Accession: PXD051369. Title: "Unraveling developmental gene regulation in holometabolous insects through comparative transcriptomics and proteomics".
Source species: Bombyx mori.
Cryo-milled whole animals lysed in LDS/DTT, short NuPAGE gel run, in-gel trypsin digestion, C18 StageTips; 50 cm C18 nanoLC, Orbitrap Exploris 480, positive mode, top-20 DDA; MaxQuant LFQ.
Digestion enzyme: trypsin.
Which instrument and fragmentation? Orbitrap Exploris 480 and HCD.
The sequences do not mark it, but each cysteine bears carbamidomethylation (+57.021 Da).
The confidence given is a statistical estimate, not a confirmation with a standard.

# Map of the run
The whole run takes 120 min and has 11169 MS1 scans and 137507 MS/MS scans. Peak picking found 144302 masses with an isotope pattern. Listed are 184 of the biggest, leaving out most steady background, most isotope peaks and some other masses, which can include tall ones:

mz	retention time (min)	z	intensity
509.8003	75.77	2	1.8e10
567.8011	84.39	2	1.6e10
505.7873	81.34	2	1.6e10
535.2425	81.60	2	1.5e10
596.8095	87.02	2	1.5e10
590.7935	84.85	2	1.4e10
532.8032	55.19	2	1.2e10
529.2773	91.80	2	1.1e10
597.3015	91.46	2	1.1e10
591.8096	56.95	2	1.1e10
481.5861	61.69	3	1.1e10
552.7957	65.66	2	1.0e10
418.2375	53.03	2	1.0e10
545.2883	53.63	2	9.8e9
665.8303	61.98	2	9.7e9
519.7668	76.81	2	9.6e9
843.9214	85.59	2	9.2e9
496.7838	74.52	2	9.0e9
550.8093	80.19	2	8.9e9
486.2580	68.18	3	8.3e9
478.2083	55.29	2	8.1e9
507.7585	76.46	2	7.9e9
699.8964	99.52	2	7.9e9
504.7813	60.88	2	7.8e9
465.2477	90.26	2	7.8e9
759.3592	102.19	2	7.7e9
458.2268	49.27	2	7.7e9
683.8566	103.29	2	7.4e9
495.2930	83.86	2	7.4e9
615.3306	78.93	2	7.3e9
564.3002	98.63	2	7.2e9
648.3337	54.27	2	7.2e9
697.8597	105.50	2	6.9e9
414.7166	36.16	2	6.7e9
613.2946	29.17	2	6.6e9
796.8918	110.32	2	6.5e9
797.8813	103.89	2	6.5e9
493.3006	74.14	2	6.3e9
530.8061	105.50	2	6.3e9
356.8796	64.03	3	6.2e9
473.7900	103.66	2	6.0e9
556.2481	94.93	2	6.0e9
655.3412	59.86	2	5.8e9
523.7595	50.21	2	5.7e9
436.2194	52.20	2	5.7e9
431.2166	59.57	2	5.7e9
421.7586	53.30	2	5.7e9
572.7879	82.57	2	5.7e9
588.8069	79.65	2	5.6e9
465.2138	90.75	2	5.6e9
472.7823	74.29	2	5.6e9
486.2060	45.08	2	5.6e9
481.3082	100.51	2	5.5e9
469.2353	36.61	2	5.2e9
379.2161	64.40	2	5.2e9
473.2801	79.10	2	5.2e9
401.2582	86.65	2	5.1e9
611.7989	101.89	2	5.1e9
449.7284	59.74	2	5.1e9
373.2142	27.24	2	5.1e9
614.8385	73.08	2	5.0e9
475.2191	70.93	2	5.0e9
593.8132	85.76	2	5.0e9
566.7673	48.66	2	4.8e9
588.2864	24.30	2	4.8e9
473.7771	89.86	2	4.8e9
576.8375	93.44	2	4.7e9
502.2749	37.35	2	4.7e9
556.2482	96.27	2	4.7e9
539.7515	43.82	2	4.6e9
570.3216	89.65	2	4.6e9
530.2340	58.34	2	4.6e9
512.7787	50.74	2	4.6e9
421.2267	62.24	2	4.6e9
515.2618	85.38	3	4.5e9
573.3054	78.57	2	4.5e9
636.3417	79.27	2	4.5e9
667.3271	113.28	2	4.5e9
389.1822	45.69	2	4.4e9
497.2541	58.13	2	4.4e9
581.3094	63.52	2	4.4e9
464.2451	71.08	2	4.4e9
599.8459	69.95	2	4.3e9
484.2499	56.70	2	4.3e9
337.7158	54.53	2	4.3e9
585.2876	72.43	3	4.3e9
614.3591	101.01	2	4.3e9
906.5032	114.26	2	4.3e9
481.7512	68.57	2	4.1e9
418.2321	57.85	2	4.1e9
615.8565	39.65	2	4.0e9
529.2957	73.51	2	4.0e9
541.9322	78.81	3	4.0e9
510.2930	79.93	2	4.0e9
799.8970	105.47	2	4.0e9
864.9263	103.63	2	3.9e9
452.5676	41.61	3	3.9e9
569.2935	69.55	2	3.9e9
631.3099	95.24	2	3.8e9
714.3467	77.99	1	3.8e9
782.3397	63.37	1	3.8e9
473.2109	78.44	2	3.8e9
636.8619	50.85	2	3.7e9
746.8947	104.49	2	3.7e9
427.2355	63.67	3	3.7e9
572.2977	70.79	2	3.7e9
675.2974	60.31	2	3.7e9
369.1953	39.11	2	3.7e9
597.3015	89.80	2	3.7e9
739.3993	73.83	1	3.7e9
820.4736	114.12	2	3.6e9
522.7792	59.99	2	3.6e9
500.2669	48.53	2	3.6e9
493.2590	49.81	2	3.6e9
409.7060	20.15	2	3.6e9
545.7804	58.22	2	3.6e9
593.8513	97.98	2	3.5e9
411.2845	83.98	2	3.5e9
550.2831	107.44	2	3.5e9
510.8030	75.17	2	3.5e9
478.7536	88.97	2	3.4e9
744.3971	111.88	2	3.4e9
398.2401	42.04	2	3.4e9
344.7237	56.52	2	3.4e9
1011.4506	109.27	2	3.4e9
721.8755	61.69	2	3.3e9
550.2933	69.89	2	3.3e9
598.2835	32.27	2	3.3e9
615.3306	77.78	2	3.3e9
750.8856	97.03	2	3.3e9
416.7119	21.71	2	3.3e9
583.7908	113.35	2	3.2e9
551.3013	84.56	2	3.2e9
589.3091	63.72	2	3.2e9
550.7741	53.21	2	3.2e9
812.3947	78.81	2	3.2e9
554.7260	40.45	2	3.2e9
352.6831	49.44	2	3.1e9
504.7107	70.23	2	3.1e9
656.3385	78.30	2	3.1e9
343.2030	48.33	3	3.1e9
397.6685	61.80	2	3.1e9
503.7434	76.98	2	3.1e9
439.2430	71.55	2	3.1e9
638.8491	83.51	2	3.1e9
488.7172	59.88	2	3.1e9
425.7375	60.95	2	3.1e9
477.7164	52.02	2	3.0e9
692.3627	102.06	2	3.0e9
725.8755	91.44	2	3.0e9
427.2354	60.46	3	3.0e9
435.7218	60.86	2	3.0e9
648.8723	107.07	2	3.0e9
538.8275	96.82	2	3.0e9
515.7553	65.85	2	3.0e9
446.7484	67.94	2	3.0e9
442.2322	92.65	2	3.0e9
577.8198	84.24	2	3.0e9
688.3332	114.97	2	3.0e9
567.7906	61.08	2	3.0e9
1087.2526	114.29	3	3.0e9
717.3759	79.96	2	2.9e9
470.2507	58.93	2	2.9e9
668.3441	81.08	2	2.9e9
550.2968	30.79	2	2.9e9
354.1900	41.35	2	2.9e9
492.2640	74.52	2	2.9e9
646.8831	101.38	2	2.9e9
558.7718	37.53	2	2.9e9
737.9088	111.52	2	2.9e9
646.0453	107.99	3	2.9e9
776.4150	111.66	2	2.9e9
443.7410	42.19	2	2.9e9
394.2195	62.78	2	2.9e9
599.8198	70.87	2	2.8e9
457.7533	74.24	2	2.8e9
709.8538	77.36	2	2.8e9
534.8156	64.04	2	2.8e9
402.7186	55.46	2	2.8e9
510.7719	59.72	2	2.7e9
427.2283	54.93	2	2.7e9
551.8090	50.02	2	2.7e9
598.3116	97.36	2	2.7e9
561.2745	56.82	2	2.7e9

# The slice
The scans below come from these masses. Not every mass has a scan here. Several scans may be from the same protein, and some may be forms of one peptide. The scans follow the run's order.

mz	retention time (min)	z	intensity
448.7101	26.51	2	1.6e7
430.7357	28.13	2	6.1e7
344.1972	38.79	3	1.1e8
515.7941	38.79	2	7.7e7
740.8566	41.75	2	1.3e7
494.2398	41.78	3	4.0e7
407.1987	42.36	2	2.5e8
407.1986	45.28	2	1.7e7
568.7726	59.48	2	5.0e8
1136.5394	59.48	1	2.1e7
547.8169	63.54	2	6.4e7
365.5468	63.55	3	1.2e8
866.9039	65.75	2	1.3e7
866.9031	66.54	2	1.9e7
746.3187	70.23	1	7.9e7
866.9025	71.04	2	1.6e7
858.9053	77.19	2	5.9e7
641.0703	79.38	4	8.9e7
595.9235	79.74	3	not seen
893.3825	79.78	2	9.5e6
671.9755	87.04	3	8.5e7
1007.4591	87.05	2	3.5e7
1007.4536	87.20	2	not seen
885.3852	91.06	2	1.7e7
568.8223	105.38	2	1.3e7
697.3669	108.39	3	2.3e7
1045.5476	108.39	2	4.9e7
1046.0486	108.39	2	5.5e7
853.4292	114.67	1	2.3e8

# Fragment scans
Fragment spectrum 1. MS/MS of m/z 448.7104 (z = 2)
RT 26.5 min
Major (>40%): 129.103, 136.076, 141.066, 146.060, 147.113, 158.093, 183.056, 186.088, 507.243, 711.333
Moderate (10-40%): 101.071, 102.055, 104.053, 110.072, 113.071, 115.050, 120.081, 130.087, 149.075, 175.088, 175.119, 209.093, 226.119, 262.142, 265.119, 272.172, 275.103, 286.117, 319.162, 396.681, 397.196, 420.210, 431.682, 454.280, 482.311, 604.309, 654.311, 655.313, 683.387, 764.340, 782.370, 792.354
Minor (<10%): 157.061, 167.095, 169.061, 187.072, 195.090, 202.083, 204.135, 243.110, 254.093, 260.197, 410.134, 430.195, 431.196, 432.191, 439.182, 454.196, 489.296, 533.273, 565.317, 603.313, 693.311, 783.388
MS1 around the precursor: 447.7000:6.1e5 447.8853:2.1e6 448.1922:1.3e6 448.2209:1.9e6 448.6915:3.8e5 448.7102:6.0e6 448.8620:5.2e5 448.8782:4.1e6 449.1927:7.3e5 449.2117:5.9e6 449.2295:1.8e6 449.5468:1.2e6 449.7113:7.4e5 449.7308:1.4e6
Ions assigned: y_1+ 147.11; y_2+ 262.14; y_3+ 319.16; y_4+ 420.21; y_5+ 507.24; y_6+ 654.31; y_7+ 711.33; y_8+ 782.37; b_2+ 186.09; b_3+ 243.11; y_1-H2O+ 129.10; y_1-NH3+ 130.09; b_2-NH3+ 169.06; a_2+ 158.09; imm(F) 120.08
Call: NAGFSTGDK
Est. probability: 99%
Lower-ranked matches: -

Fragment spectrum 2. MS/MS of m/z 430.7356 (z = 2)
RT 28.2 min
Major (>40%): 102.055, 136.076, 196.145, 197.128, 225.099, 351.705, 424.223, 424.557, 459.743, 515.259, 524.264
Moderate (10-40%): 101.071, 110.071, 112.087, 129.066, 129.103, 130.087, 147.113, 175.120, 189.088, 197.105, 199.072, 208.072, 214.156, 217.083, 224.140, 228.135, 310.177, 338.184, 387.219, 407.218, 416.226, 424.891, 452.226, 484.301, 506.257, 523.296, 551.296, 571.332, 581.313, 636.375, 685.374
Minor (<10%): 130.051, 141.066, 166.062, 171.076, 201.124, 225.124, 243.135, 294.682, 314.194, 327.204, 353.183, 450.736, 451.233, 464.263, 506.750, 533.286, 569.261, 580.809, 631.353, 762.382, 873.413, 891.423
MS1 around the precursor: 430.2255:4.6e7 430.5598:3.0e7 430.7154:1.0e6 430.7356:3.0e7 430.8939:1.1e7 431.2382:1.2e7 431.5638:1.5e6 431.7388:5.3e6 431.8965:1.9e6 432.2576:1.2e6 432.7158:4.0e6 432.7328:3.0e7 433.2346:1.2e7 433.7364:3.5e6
Ions assigned: y_1+ 147.11; y_2+ 310.18; y_5+ 636.38; y_6++ 387.22; b_2+ 225.10; b_3+ 338.18; b_4+ 452.23; b_5+ 551.30; y_1-H2O+ 129.10; y_1-NH3+ 130.09; b_5-H2O+ 533.29; a_2+ 197.11; LNV internal 327.20; HLNV internal 464.26; imm(H) 110.07; imm(Y) 136.08
Call: SHLNVYK
Est. probability: 99%
Lower-ranked matches: -

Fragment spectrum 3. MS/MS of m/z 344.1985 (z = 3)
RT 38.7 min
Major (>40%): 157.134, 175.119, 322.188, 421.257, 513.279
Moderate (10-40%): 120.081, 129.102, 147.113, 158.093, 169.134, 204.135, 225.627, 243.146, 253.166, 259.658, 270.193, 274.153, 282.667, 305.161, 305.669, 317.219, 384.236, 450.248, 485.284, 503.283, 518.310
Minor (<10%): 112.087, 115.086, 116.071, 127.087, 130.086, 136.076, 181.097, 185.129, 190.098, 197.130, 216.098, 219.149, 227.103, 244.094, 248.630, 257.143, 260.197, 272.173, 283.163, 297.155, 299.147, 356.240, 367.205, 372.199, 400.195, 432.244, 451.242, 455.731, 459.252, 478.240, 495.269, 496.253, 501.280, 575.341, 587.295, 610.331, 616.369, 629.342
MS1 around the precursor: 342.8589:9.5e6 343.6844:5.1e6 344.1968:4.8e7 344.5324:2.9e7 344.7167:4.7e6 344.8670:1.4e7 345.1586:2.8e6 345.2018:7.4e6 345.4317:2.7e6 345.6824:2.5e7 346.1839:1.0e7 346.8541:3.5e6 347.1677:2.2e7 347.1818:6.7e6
Ions assigned: y_1+ 175.12; y_2+ 322.19; y_3+ 421.26; y_4+ 518.31; y_4++ 259.66; y_7++ 459.25; b_2+ 270.19; b_3+ 384.24; b_4+ 513.28; b_4++ 257.14; b_5+ 610.33; b_5++ 305.67; y_1-NH3+ 158.09; y_2-NH3+ 305.16; y_4-NH3+ 501.28; y_5-H2O+ 629.34; y_6-H2O++ 372.20; y_7-H2O++ 450.25; b_2-NH3+ 253.17; b_2-NH3++ 127.09; b_3-NH3+ 367.21; b_4-H2O+ 495.27; b_4-NH3+ 496.25; b_4-NH3++ 248.63; b_5-NH3++ 297.16; a_3+ 356.24; a_4+ 485.28; PV-CO internal 169.13; PV internal 197.13; NE-CO internal 216.10; EP internal 227.10; NE internal 244.09; RNE internal 400.20; imm(R-NH3) 112.09; imm(F) 120.08
Call: LRNEPVFR
Est. probability: 99%
Lower-ranked matches: -

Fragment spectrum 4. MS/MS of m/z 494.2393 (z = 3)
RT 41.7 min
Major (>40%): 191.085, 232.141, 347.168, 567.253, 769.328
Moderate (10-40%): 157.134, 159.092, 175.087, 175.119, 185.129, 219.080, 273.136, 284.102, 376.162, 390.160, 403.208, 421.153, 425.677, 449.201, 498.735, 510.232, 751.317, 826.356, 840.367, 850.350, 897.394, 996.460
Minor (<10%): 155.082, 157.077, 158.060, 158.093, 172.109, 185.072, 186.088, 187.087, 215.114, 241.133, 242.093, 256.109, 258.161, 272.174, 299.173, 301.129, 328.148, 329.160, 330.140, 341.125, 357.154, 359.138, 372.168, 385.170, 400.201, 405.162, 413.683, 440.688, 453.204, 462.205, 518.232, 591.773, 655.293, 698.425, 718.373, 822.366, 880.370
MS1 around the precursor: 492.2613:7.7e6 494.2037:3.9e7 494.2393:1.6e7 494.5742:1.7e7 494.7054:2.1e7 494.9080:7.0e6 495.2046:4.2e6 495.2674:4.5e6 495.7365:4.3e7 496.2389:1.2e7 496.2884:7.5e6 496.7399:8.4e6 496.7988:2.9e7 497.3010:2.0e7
Ions assigned: y_1+ 175.12; y_3+ 403.21; y_4+ 518.23; y_5+ 655.29; y_5++ 328.15; y_6+ 769.33; y_6++ 385.17; y_7+ 826.36; y_7++ 413.68; y_8+ 897.39; y_8++ 449.20; y_9+ 996.46; y_9++ 498.74; y_10++ 591.77; b_2+ 185.13; b_3+ 299.17; y_1-NH3+ 158.09; y_6-H2O+ 751.32; y_6-H2O++ 376.16; y_7-NH3++ 405.16; y_8-NH3+ 880.37; y_8-NH3++ 440.69; a_2+ 157.13; ANW internal 372.17; NWV internal 400.20; imm(W) 159.09
Call: LANWVAGNHDNNR
Est. probability: 99%
Lower-ranked matches: -

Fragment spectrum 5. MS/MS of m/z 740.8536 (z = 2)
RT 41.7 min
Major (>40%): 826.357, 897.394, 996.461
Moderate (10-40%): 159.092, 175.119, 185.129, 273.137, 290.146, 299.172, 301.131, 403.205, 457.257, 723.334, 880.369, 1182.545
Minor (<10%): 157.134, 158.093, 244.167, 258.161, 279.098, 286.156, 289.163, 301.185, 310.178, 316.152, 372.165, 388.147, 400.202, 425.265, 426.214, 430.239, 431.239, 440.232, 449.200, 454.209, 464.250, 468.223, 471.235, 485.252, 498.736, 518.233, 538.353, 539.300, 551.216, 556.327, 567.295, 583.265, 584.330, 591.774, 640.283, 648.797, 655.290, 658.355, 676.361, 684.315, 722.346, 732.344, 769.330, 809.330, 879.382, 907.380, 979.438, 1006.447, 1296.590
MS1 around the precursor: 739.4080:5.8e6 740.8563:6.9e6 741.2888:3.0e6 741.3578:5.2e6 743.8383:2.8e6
The same neutral mass as scan 4, in a different charge state and at about the same time. Recurring here: scan 4's y_5+, y_6+, y_7+, y_8+, y_8++, y_9+, y_9++ and y_10++.
Ions assigned: y_1+ 175.12; y_2+ 289.16; y_3+ 403.21; y_4+ 518.23; y_5+ 655.29; y_6+ 769.33; y_7+ 826.36; y_8+ 897.39; y_8++ 449.20; y_9+ 996.46; y_9++ 498.74; y_10+ 1182.55; y_10++ 591.77; y_11+ 1296.59; y_11++ 648.80; y_12++ 684.32; b_2+ 185.13; b_3+ 299.17; b_4+ 485.25; y_1-NH3+ 158.09; y_7-NH3+ 809.33; y_8-H2O+ 879.38; y_8-NH3+ 880.37; y_9-NH3+ 979.44; y_10-NH3++ 583.27; y_11-NH3++ 640.28; b_4-NH3+ 468.22; b_5-NH3+ 567.30; a_2+ 157.13; a_4+ 457.26; parent-NH3++ 732.34; WV-CO internal 258.16; NW-CO internal 273.14; WV internal 286.16; NW internal 301.13; ANW internal 372.17; NWV internal 400.20; ANWV internal 471.24; imm(W) 159.09
Call: LANWVAGNHDNNR
Est. probability: 99%
Lower-ranked matches: -

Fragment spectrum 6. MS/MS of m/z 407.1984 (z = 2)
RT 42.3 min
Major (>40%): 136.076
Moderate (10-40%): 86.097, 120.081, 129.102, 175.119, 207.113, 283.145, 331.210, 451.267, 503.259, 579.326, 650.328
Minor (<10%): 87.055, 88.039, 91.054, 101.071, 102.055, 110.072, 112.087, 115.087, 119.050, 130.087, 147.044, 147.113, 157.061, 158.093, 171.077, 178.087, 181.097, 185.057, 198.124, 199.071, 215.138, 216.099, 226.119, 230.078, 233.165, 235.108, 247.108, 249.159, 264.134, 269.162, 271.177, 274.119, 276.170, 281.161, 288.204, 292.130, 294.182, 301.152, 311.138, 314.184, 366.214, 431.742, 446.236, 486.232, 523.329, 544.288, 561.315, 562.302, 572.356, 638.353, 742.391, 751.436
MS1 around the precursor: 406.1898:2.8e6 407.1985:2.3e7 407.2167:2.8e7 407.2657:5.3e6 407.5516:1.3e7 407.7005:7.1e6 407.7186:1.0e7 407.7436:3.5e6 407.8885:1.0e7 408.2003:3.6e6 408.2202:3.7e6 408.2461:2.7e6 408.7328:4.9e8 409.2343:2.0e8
Ions assigned: y_1+ 175.12; y_3+ 331.21; y_4+ 446.24; y_5+ 503.26; y_6+ 650.33; b_2+ 311.14; y_1-NH3+ 158.09; y_3-NH3+ 314.18; y_5-NH3+ 486.23; a_2+ 283.15; GDG internal 230.08; imm(D) 88.04; imm(R-NH3) 112.09; imm(F) 120.08; imm(Y) 136.08
Call: YFGDGVR
Est. probability: 98%
Lower-ranked matches: -

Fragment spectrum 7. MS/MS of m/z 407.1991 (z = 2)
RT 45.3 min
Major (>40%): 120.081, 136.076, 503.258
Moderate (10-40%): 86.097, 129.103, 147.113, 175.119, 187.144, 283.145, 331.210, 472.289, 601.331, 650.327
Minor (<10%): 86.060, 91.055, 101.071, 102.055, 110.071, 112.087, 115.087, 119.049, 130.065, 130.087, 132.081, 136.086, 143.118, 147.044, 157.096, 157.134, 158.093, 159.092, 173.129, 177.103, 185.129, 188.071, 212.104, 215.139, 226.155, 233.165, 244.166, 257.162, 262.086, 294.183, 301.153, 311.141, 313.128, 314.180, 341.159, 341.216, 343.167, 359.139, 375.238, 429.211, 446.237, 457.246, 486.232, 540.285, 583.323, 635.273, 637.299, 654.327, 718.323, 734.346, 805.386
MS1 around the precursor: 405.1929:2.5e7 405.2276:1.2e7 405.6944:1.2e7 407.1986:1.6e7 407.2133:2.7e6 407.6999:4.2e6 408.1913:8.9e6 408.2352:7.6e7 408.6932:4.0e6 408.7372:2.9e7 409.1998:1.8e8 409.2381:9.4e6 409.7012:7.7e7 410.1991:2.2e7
The same precursor as scan 6, but 3 min later. Shared peaks include that scan's b_2+, y_1+, y_3+, y_4+, y_5+ and y_6+.
Ions assigned: y_1+ 175.12; y_3+ 331.21; y_4+ 446.24; y_5+ 503.26; y_6+ 650.33; b_2+ 311.14; y_1-NH3+ 158.09; y_2-NH3+ 257.16; y_3-NH3+ 314.18; y_4-NH3+ 429.21; y_5-NH3+ 486.23; a_2+ 283.15; GV-CO internal 129.10; GV internal 157.10; imm(R-NH3) 112.09; imm(F) 120.08; imm(Y) 136.08
Call: YFGDGVR
Est. probability: 99%
Lower-ranked matches: -

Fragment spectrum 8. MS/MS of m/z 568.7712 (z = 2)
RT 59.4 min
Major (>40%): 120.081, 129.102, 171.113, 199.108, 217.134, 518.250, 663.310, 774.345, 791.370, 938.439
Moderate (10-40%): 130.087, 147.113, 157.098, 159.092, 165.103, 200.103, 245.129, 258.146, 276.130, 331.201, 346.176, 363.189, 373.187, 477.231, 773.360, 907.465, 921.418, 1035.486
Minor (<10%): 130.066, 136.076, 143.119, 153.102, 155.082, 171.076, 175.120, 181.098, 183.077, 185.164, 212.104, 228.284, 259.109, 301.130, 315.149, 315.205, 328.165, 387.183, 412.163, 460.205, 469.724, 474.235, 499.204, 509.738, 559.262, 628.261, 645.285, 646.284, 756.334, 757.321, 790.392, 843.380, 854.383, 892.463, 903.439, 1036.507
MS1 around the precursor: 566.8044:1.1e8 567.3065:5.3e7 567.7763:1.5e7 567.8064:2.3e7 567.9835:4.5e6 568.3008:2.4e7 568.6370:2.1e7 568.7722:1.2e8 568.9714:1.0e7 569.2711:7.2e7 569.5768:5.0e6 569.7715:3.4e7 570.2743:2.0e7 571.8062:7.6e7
Ions assigned: y_1+ 147.11; y_3+ 363.19; y_4+ 477.23; y_5+ 663.31; y_6+ 791.37; y_7+ 938.44; y_7++ 469.72; y_8+ 1035.49; y_8++ 518.25; b_2+ 199.11; b_3+ 346.18; b_4+ 474.24; y_1-H2O+ 129.10; y_1-NH3+ 130.09; y_2-H2O+ 258.15; y_4-NH3+ 460.21; y_5-NH3+ 646.28; y_6-H2O+ 773.36; y_6-H2O++ 387.18; y_7-NH3+ 921.42; y_8-NH3++ 509.74; b_2-H2O+ 181.10; b_3-H2O+ 328.17; b_7-H2O+ 843.38; a_2+ 171.11; PF-CO internal 217.13; PF internal 245.13; WN internal 301.13; QW internal 315.15; PFQ internal 373.19; imm(F) 120.08; imm(W) 159.09
Call: TPFQWNSEK
Est. probability: 99%
Lower-ranked matches: -

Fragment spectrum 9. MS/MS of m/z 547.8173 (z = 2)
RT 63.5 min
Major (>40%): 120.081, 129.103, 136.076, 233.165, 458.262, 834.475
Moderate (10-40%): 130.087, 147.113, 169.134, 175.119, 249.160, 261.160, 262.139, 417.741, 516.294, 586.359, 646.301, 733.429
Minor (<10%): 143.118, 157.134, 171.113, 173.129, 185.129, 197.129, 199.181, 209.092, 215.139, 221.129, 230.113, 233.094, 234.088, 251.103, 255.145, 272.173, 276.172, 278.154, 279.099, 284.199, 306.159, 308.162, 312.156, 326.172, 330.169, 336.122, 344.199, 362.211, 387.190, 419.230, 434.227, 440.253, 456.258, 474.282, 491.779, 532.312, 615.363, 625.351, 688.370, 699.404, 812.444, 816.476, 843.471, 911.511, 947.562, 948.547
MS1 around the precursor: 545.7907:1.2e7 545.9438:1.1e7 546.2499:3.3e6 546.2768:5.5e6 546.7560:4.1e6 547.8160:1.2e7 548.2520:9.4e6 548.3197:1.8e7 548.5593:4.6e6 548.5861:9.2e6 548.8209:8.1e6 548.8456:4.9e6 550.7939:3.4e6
Ions assigned: y_1+ 147.11; y_2+ 262.14; y_4+ 458.26; y_5+ 586.36; y_6+ 733.43; y_7+ 834.48; y_7++ 417.74; y_8+ 947.56; y_8++ 474.28; b_2+ 261.16; b_3+ 362.21; y_1-H2O+ 129.10; y_1-NH3+ 130.09; y_4-H2O+ 440.25; b_3-H2O+ 344.20; b_7-NH3+ 816.48; a_2+ 233.17; PV-CO internal 169.13; PV internal 197.13; LT internal 215.14; FK internal 276.17; PVD internal 312.16; imm(F) 120.08
Call: FLTFKPVDK
Est. probability: 99%
Lower-ranked matches: -

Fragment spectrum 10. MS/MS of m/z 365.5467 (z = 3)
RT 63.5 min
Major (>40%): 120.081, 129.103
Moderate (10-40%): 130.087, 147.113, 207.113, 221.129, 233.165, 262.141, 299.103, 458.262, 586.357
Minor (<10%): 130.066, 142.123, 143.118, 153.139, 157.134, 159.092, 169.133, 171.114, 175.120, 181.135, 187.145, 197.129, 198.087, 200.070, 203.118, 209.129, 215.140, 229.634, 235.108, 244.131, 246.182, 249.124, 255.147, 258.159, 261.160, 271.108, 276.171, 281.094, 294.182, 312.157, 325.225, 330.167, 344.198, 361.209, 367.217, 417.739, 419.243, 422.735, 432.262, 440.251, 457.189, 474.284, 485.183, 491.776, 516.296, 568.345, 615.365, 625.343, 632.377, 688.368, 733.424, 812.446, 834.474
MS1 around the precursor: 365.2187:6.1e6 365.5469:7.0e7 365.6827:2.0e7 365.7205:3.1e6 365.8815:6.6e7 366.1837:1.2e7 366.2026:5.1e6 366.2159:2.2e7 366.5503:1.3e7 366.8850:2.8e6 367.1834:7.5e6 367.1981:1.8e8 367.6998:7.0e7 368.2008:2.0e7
The same neutral mass as scan 9, in a different charge state and at about the same time. The peaks in common include scan 9's y_1+, y_2+, y_4+, y_5+, y_6+, y_7+, y_7++ and y_8++.
Ions assigned: y_1+ 147.11; y_2+ 262.14; y_3+ 361.21; y_4+ 458.26; y_4++ 229.63; y_5+ 586.36; y_6+ 733.42; y_6++ 367.22; y_7+ 834.47; y_7++ 417.74; y_8++ 474.28; b_2+ 261.16; y_1-H2O+ 129.10; y_1-NH3+ 130.09; y_2-H2O+ 244.13; y_4-H2O+ 440.25; y_5-H2O+ 568.35; b_3-H2O+ 344.20; a_2+ 233.17; PV-CO internal 169.13; LT-CO internal 187.15; PV internal 197.13; LT internal 215.14; TF-CO internal 221.13; TF internal 249.12; FK internal 276.17; PVD internal 312.16; KPV internal 325.23; imm(F) 120.08
Call: FLTFKPVDK
Est. probability: 99%
Lower-ranked matches: -

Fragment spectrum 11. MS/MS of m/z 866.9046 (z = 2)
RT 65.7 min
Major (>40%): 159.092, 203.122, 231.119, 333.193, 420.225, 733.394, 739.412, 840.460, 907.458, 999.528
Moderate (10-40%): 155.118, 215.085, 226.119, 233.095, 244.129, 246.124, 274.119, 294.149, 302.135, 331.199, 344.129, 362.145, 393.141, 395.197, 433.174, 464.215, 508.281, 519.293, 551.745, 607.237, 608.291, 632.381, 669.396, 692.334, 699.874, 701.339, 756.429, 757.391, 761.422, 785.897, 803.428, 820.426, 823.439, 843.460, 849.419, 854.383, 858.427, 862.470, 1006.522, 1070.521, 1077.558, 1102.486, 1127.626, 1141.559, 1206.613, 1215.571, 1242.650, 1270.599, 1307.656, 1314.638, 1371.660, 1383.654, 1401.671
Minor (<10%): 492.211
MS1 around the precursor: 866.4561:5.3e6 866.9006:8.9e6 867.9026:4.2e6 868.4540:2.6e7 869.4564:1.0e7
Ions assigned: y_2+ 294.15; y_3+ 395.20; y_4+ 508.28; y_6+ 733.39; y_7+ 820.43; y_8+ 907.46; y_9+ 1070.52; y_10+ 1141.56; y_11+ 1270.60; y_12+ 1371.66; b_2+ 231.12; y_3-CH4SO+ 331.20; y_6-CH4SO+ 669.40; y_7-CH4SO+ 756.43; y_8-CH4SO+ 843.46; y_9-CH4SO+ 1006.52; y_10-CH4SO+ 1077.56; y_12-CH4SO+ 1307.66; a_2+ 203.12; TEA internal 302.14; MTEA internal 433.17
Call: VMMTEAYSSPQITM(ox)K
Est. probability: 99%
Lower-ranked matches: -

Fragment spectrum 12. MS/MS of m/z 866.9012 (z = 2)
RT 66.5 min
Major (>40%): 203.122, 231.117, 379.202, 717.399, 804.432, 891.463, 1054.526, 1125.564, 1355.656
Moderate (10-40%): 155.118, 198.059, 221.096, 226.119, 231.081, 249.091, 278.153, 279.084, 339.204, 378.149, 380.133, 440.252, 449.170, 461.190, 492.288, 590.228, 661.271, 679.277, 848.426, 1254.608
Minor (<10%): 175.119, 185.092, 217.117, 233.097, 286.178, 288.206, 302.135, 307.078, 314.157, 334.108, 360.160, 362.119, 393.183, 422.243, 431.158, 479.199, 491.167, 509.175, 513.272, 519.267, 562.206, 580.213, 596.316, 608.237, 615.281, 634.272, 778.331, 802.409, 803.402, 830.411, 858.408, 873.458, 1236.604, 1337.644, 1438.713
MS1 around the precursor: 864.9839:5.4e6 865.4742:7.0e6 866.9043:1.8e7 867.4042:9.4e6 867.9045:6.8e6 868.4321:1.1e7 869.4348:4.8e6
Ions assigned: y_2+ 278.15; y_3+ 379.20; y_4+ 492.29; y_6+ 717.40; y_7+ 804.43; y_8+ 891.46; y_9+ 1054.53; y_10+ 1125.56; y_11+ 1254.61; y_12+ 1355.66; b_2+ 231.12; b_3+ 378.15; b_4+ 479.20; b_6+ 679.28; y_8-H2O+ 873.46; y_11-H2O+ 1236.60; y_12-H2O+ 1337.64; b_3-CH4SO+ 314.16; b_4-H2O+ 461.19; b_5-H2O+ 590.23; b_6-CH4SO+ 615.28; b_6-H2O+ 661.27; a_2+ 203.12; SP internal 185.09; M(ox)T-CO internal 221.10; PQ internal 226.12; M(ox)T-H2O internal 231.08; TM internal 233.10; M(ox)T internal 249.09; MM(ox) internal 279.08; TEA internal 302.14; PQI internal 339.20; MM(ox)T-H2O internal 362.12; MM(ox)T internal 380.13; PQIT internal 440.25; M(ox)TEA internal 449.17; MM(ox)TE internal 509.18
Call: VMM(ox)TEAYSSPQITMK
Est. probability: 99%
Lower-ranked matches: -

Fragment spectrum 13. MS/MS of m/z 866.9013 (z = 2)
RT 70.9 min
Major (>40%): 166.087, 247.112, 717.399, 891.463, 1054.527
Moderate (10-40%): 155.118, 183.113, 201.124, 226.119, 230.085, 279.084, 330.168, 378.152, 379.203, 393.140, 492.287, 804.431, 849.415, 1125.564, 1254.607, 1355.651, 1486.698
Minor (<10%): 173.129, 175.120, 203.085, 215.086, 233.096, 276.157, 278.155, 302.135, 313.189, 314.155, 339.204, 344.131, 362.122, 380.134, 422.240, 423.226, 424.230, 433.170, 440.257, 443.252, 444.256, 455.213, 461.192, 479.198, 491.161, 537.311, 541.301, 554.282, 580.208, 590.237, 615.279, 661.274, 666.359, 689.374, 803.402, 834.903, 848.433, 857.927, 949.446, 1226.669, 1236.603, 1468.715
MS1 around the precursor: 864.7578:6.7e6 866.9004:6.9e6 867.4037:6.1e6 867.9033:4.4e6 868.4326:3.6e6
Same precursor as scan 12, but 4 min later. A modification may sit on another residue here, which would move the fragments between the two sites. Recurring here: scan 12's y_4+, y_6+, y_7+, y_8+, y_9+, y_10+, y_11+ and y_12+.
Ions assigned: y_2+ 278.16; y_3+ 379.20; y_4+ 492.29; y_6+ 717.40; y_7+ 804.43; y_8+ 891.46; y_9+ 1054.53; y_10+ 1125.56; y_11+ 1254.61; y_12+ 1355.65; y_13+ 1486.70; b_2+ 247.11; b_3+ 378.15; b_4+ 479.20; y_10-H2O++ 554.28; y_11-H2O+ 1236.60; b_2-CH4SO+ 183.11; b_3-CH4SO+ 314.16; b_4-H2O+ 461.19; b_5-H2O+ 590.24; b_6-CH4SO+ 615.28; b_6-H2O+ 661.27; parent-CH4SO++ 834.90; MT-H2O internal 215.09; PQ internal 226.12; MT internal 233.10; M(ox)M internal 279.08; TEA internal 302.14; PQI internal 339.20; M(ox)MT-H2O internal 362.12; M(ox)MT internal 380.13
Call: VM(ox)MTEAYSSPQITMK
Est. probability: 99%
Lower-ranked matches: -

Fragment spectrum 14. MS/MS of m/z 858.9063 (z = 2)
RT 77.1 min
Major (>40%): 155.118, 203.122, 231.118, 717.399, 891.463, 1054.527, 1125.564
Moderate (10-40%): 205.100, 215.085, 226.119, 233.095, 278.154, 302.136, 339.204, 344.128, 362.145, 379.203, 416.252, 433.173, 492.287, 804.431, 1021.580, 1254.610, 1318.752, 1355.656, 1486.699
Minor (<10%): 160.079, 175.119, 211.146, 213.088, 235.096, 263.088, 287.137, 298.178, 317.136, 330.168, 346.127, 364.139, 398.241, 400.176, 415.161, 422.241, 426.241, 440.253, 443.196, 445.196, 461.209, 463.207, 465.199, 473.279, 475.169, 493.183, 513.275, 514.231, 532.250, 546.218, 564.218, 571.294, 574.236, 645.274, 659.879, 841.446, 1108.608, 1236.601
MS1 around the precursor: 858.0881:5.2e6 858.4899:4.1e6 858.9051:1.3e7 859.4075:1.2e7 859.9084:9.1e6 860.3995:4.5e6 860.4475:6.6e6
Compared with scan 12, the neutral mass is about 15.99 Da lighter. The peaks in common include that scan's y_4+, y_6+, y_7+, y_8+, y_9+, y_10+, y_11+ and y_12+. Shifted by that mass: that scan's b_4+ to 463.21.
Ions assigned: y_2+ 278.15; y_3+ 379.20; y_4+ 492.29; y_6+ 717.40; y_7+ 804.43; y_8+ 891.46; y_9+ 1054.53; y_10+ 1125.56; y_11+ 1254.61; y_12+ 1355.66; y_13+ 1486.70; b_2+ 231.12; b_4+ 463.21; y_11-H2O+ 1236.60; b_4-H2O+ 445.20; b_5-H2O+ 574.24; b_6-H2O+ 645.27; a_2+ 203.12; MT-CO internal 205.10; MT-H2O internal 215.09; PQ internal 226.12; MT internal 233.10; MM-CO internal 235.10; MM internal 263.09; TEA internal 302.14; PQI internal 339.20; MMT-H2O internal 346.13; MMT internal 364.14; PQIT internal 440.25; TEAY internal 465.20; MMTE internal 493.18; PQITM internal 571.29
Call: VMMTEAYSSPQITMK
Est. probability: 99%
Lower-ranked matches: -

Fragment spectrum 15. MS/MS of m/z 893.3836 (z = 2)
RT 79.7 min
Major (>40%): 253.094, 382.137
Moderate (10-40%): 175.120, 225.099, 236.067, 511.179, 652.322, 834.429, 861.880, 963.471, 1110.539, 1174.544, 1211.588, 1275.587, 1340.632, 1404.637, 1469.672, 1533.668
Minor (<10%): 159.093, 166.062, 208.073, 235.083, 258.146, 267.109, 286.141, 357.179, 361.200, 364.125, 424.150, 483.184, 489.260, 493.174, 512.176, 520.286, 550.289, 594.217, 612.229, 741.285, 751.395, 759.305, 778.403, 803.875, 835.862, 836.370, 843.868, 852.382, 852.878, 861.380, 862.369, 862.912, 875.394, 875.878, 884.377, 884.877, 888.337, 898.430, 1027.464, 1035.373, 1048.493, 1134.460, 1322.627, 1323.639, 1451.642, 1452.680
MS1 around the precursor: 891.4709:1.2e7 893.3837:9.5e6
Ions assigned: y_1+ 175.12; y_2+ 361.20; y_3+ 489.26; y_4+ 652.32; y_5+ 751.40; y_6+ 898.43; y_7+ 1027.46; y_8+ 1174.54; y_9+ 1275.59; y_10+ 1404.64; y_11+ 1533.67; y_12++ 835.86; b_2+ 253.09; b_3+ 382.14; b_4+ 511.18; b_5+ 612.23; b_6+ 759.31; b_7+ 888.34; b_8+ 1035.37; b_9+ 1134.46; y_6-CH4SO+ 834.43; y_7-CH4SO+ 963.47; y_8-CH4SO+ 1110.54; y_9-CH4SO+ 1211.59; y_10-CH4SO+ 1340.63; y_11-CH4SO+ 1469.67; y_12-CH4SO++ 803.88; b_2-H2O+ 235.08; b_3-H2O+ 364.13; b_4-H2O+ 493.17; b_5-H2O+ 594.22; b_6-H2O+ 741.29; a_2+ 225.10; a_4+ 483.18; parent-CH4SO++ 861.38; parent-H2O++ 884.38; parent-NH3++ 884.88; HE internal 267.11; imm(W) 159.09; y_12++ 13C 836.37; parent-CH4SO++ 13C 861.88
Call: DHEETFEM(ox)VYQWR
Est. probability: 99%
Lower-ranked matches: -

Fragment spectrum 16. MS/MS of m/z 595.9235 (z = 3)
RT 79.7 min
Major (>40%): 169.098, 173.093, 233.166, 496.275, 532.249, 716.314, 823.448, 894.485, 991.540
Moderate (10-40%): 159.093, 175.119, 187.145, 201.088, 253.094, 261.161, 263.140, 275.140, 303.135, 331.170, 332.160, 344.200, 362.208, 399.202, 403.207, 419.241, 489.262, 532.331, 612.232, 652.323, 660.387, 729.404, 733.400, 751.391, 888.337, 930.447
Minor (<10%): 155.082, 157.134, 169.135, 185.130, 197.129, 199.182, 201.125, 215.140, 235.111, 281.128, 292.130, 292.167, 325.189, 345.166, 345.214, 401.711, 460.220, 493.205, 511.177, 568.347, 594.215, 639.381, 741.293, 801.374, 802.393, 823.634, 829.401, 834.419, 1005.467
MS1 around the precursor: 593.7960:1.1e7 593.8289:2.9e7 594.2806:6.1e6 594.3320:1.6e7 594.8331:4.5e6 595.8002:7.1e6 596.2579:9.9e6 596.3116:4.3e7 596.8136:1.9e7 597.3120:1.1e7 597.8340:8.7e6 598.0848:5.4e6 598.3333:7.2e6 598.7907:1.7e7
Same neutral mass as scan 15, in a different charge state and at about the same time. The peaks in common include that scan's b_2+, b_4+, b_5+, b_7+, y_1+, y_3+, y_4+ and y_5+.
Ions assigned: y_1+ 175.12; y_3+ 489.26; y_4+ 652.32; y_5+ 751.39; b_2+ 253.09; b_4+ 511.18; b_5+ 612.23; b_7+ 888.34; b_5-H2O+ 594.22; b_6-H2O+ 741.29; imm(W) 159.09
Call: DHEETFEM(ox)VYQWR
Est. probability: 90%
Lower-ranked matches: -

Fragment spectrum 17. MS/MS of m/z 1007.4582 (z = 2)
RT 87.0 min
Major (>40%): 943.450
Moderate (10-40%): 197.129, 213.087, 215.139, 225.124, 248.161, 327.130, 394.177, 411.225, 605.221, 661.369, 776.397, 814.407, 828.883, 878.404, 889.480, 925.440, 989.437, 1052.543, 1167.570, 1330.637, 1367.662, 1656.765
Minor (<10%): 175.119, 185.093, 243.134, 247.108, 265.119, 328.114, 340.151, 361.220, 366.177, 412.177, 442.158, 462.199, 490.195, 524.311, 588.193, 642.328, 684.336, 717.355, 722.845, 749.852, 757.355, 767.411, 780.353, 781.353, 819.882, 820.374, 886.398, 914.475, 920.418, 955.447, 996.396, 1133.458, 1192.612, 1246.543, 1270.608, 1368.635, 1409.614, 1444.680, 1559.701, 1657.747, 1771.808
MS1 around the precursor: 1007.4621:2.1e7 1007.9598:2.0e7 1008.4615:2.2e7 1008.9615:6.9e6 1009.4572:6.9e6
Ions assigned: y_2+ 248.16; y_3+ 411.23; y_4+ 524.31; y_5+ 661.37; y_6+ 776.40; y_7+ 889.48; y_8+ 1052.54; y_9+ 1167.57; y_10+ 1330.64; y_11+ 1444.68; y_11++ 722.85; y_12+ 1559.70; y_12++ 780.35; y_13+ 1656.77; y_13++ 828.88; y_14++ 886.40; b_2+ 243.13; y_13-H2O++ 819.88; y_13-NH3++ 820.37; b_2-H2O+ 225.12; b_3-H2O+ 340.15; a_2+ 215.14; PDN internal 327.13; DPD internal 328.11; LDH internal 366.18; DPDN internal 442.16; PDNY internal 490.20; PDNYD internal 605.22
Call: EIDPDNYDYLDHIYTK
Est. probability: 99%
Lower-ranked matches: -

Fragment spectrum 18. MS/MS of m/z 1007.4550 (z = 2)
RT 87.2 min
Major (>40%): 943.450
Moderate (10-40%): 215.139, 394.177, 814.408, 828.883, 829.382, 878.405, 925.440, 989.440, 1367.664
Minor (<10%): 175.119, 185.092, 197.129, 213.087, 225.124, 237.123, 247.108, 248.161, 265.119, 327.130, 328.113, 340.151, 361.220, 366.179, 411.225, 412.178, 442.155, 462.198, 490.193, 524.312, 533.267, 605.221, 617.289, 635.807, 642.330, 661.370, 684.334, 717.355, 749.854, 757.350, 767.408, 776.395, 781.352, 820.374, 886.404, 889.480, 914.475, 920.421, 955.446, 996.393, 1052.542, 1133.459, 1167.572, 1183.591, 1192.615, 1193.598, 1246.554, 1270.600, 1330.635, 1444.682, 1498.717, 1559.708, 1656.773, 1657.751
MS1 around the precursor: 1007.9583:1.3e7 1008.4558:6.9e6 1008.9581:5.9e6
Same precursor as scan 17 and at about the same time. Recurring here: scan 17's y_8+, y_9+, y_10+, y_11+, y_12+, y_13+, y_13++ and y_14++.
Ions assigned: y_2+ 248.16; y_3+ 411.23; y_4+ 524.31; y_5+ 661.37; y_6+ 776.40; y_7+ 889.48; y_8+ 1052.54; y_9+ 1167.57; y_10+ 1330.64; y_11+ 1444.68; y_12+ 1559.71; y_13+ 1656.77; y_13++ 828.88; y_14++ 886.40; y_13-NH3++ 820.37; b_2-H2O+ 225.12; b_3-H2O+ 340.15; a_2+ 215.14; PDN internal 327.13; DPD internal 328.11; LDH internal 366.18; DPDN internal 442.16; PDNY internal 490.19; PDNYD internal 605.22; y_13++ 13C 829.38
Call: EIDPDNYDYLDHIYTK
Est. probability: 99%
Lower-ranked matches: -

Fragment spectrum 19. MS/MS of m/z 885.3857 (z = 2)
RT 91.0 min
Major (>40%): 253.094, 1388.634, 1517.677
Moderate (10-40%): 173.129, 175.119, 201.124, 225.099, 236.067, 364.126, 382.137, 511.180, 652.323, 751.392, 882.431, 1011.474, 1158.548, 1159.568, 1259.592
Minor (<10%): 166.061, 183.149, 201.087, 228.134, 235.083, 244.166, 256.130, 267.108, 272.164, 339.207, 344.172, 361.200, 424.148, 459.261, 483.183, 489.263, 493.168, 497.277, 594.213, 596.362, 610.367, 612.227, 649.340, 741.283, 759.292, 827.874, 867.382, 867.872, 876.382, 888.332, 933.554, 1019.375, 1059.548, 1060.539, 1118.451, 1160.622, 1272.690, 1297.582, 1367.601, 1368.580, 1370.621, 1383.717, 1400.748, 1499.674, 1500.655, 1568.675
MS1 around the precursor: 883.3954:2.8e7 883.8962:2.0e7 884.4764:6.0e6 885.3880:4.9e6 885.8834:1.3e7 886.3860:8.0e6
Compared with scan 16, this peptide measures about 15.99 Da lighter. Shared peaks include scan 16's b_2+, b_4+, b_5+, b_7+, y_1+, y_3+, y_4+ and y_5+.
Ions assigned: y_1+ 175.12; y_2+ 361.20; y_3+ 489.26; y_4+ 652.32; y_5+ 751.39; y_6+ 882.43; y_7+ 1011.47; y_8+ 1158.55; y_9+ 1259.59; y_10+ 1388.63; y_11+ 1517.68; y_12++ 827.87; b_2+ 253.09; b_3+ 382.14; b_4+ 511.18; b_5+ 612.23; b_6+ 759.29; b_7+ 888.33; b_8+ 1019.38; b_9+ 1118.45; y_2-NH3+ 344.17; y_10-H2O+ 1370.62; y_11-H2O+ 1499.67; y_11-NH3+ 1500.66; b_2-H2O+ 235.08; b_3-H2O+ 364.13; b_4-H2O+ 493.17; b_5-H2O+ 594.21; b_6-H2O+ 741.28; a_2+ 225.10; a_4+ 483.18; parent-H2O++ 876.38; HE internal 267.11
Call: DHEETFEMVYQWR
Est. probability: 99%
Lower-ranked matches: -

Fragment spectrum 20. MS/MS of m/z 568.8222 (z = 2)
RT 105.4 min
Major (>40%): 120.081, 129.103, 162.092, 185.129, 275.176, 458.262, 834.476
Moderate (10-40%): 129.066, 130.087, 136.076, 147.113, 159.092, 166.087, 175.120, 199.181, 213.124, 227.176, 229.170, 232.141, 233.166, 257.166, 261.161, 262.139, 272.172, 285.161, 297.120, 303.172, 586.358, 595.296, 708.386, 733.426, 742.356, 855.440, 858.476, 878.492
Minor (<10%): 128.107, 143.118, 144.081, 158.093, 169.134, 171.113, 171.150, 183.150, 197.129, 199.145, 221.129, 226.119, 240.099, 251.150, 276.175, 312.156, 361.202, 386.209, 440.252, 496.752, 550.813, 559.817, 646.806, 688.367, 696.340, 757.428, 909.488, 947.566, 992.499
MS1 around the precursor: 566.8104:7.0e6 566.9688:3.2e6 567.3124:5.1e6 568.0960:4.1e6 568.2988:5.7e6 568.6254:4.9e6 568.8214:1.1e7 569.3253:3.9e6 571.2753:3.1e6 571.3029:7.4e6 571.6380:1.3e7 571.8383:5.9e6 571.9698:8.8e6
Compared with scan 9, this peptide measures about 42.01 Da heavier. The peaks in common include that scan's y_1+, y_2+, y_4+, y_5+, y_6+, y_7+ and y_8+. Shifted by that mass: that scan's b_2+ to 303.17.
Ions assigned: y_1+ 147.11; y_2+ 262.14; y_4+ 458.26; y_5+ 586.36; y_6+ 733.43; y_7+ 834.48; y_8+ 947.57; b_2+ 303.17; y_1-H2O+ 129.10; y_1-NH3+ 130.09; y_4-H2O+ 440.25; b_2-H2O+ 285.16; b_3-H2O+ 386.21; b_7-NH3+ 858.48; a_1+ 162.09; a_2+ 275.18; parent-H2O++ 559.82; PV-CO internal 169.13; PV internal 197.13; PVD internal 312.16; imm(F) 120.08
Call: (ac)-FLTFKPVDK
Est. probability: 85%
Lower-ranked matches: -

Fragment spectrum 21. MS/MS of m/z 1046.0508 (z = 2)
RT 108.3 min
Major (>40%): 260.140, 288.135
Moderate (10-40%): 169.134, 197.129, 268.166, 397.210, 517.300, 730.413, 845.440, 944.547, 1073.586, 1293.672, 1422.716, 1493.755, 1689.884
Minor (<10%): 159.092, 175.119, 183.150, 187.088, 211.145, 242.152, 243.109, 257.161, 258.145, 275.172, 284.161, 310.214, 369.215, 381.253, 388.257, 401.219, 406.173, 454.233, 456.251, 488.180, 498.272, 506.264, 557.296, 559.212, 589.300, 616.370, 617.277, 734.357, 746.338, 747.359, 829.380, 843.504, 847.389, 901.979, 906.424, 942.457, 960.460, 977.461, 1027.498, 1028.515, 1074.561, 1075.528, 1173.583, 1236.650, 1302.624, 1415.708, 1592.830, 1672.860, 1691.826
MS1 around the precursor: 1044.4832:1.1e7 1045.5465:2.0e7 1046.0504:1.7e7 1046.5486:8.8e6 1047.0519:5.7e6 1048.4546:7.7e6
Ions assigned: y_2+ 275.17; y_3+ 388.26; y_4+ 517.30; y_5+ 616.37; y_6+ 730.41; y_7+ 843.50; y_8+ 944.55; y_9+ 1073.59; y_10+ 1236.65; y_11+ 1293.67; y_12+ 1422.72; y_13+ 1493.76; y_14+ 1592.83; y_15+ 1689.88; y_15++ 845.44; y_16++ 901.98; b_2+ 288.14; b_3+ 401.22; b_4+ 498.27; y_2-H2O+ 257.16; y_2-NH3+ 258.15; y_15-NH3+ 1672.86; a_2+ 260.14; PV-CO internal 169.13; LP-CO internal 183.15; PV internal 197.13; LP internal 211.15; IQ internal 242.15; PVA internal 268.17; LPV internal 310.21; LPVA internal 381.25; PVAE internal 397.21; PVAEG internal 454.23; imm(W) 159.09
Call: TWLPVAEGYETLNVEIQK picked at isotope +1
Est. probability: 99%
Lower-ranked matches: -

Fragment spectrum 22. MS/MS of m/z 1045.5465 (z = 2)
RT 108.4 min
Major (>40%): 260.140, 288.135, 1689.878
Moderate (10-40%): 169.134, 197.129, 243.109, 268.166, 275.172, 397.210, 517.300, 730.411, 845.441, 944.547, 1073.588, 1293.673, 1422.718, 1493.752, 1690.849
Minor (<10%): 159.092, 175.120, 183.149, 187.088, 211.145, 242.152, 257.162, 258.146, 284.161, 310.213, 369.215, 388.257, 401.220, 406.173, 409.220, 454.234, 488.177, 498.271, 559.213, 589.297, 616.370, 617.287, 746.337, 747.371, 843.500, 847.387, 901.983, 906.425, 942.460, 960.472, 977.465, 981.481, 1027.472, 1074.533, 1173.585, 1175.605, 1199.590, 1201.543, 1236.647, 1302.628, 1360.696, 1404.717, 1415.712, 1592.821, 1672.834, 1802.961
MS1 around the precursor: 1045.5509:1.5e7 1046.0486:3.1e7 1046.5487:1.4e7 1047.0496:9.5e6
Ions assigned: y_2+ 275.17; y_3+ 388.26; y_4+ 517.30; y_5+ 616.37; y_6+ 730.41; y_7+ 843.50; y_8+ 944.55; y_9+ 1073.59; y_10+ 1236.65; y_11+ 1293.67; y_12+ 1422.72; y_13+ 1493.75; y_14+ 1592.82; y_15+ 1689.88; y_15++ 845.44; y_16+ 1802.96; y_16++ 901.98; b_2+ 288.14; b_3+ 401.22; b_4+ 498.27; y_2-H2O+ 257.16; y_2-NH3+ 258.15; y_12-H2O+ 1404.72; y_15-NH3+ 1672.83; a_2+ 260.14; PV-CO internal 169.13; LP-CO internal 183.15; PV internal 197.13; LP internal 211.15; IQ internal 242.15; PVA internal 268.17; LPV internal 310.21; PVAE internal 397.21; PVAEG internal 454.23; imm(W) 159.09
Call: TWLPVAEGYETLNVEIQK
Est. probability: 99%
Lower-ranked matches: -

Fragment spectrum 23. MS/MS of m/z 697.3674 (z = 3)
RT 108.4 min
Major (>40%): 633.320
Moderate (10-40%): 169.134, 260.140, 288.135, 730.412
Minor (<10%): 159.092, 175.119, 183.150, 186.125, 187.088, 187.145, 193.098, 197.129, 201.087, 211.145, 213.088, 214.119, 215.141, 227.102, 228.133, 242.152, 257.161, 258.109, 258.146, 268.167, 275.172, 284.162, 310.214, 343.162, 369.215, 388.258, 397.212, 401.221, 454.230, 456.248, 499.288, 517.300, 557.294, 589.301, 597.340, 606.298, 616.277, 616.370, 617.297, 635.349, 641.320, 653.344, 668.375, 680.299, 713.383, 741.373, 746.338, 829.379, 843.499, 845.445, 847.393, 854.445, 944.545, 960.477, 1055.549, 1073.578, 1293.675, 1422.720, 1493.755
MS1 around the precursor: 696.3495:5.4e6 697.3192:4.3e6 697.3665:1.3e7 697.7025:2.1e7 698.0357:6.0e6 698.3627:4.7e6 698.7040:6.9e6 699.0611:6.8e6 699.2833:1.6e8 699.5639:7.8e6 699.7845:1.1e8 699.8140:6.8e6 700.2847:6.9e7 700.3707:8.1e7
Same neutral mass as scan 22, in a different charge state and at about the same time. The peaks in common include scan 22's y_6+, y_7+, y_8+, y_9+, y_11+, y_12+, y_13+ and y_15++.
Ions assigned: y_2+ 275.17; y_3+ 388.26; y_4+ 517.30; y_5+ 616.37; y_6+ 730.41; y_7+ 843.50; y_8+ 944.55; y_9+ 1073.58; y_11+ 1293.68; y_12+ 1422.72; y_13+ 1493.76; y_15++ 845.45; b_2+ 288.14; b_3+ 401.22; b_5+ 597.34; b_6+ 668.38; b_8+ 854.45; y_2-H2O+ 257.16; y_2-NH3+ 258.15; y_4-H2O+ 499.29; y_6-NH3+ 713.38; a_2+ 260.14; PV-CO internal 169.13; LP-CO internal 183.15; NV-CO internal 186.13; TL-CO internal 187.15; PV internal 197.13; AE internal 201.09; LP internal 211.15; NV internal 214.12; TL internal 215.14; LN internal 228.13; IQ internal 242.15; AEG internal 258.11; PVA internal 268.17; LPV internal 310.21; NVE internal 343.16; PVAE internal 397.21; PVAEG internal 454.23; LNVE internal 456.25; PVAEGY internal 617.30; imm(W) 159.09
Call: TWLPVAEGYETLNVEIQK
Est. probability: 99%
Lower-ranked matches: -

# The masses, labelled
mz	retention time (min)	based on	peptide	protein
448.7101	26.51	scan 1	NAGFSTGDK	BmMal2
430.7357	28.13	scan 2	SHLNVYK	BmMal2
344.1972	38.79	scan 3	LRNEPVFR	BmMal2
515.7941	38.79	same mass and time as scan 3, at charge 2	LRNEPVFR	BmMal2
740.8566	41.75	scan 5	LANWVAGNHDNNR	BmMal2
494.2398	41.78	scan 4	LANWVAGNHDNNR	BmMal2
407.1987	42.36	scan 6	YFGDGVR	BmMal2
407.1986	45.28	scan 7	YFGDGVR	BmMal2
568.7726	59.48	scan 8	TPFQWNSEK	BmMal2
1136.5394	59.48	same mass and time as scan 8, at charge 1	TPFQWNSEK	BmMal2
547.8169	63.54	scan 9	FLTFKPVDK	BmMal2
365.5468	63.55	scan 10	FLTFKPVDK	BmMal2
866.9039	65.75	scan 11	VMMTEAYSSPQITM(ox)K	BmMal2
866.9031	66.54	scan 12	VMM(ox)TEAYSSPQITMK	BmMal2
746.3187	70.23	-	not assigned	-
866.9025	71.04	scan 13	VM(ox)MTEAYSSPQITMK	BmMal2
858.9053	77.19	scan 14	VMMTEAYSSPQITMK	BmMal2
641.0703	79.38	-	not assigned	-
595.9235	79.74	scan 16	DHEETFEM(ox)VYQWR	BmMal2
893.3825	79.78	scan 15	DHEETFEM(ox)VYQWR	BmMal2
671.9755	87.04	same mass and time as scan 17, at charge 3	EIDPDNYDYLDHIYTK	BmMal2
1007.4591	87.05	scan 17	EIDPDNYDYLDHIYTK	BmMal2
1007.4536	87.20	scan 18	EIDPDNYDYLDHIYTK	BmMal2
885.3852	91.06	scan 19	DHEETFEMVYQWR	BmMal2
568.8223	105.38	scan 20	(ac)-FLTFKPVDK	BmMal2
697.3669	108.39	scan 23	TWLPVAEGYETLNVEIQK	BmMal2
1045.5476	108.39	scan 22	TWLPVAEGYETLNVEIQK	BmMal2
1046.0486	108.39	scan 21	TWLPVAEGYETLNVEIQK picked at isotope +1	BmMal2
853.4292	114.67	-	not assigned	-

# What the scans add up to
- Scans 1, 2, 3, 4, 5, 6, 7, 8, 9, 10, 11, 12, 13, 14, 15, 16, 17, 18, 19, 20, 21, 22 and 23: 11 peptides of alpha-glucosidase (BmMal2, D8KY55). These scans cover residues 252-280, 295-316, 347-368, 436-471, 476-482 and 487-494 of its 583 residues.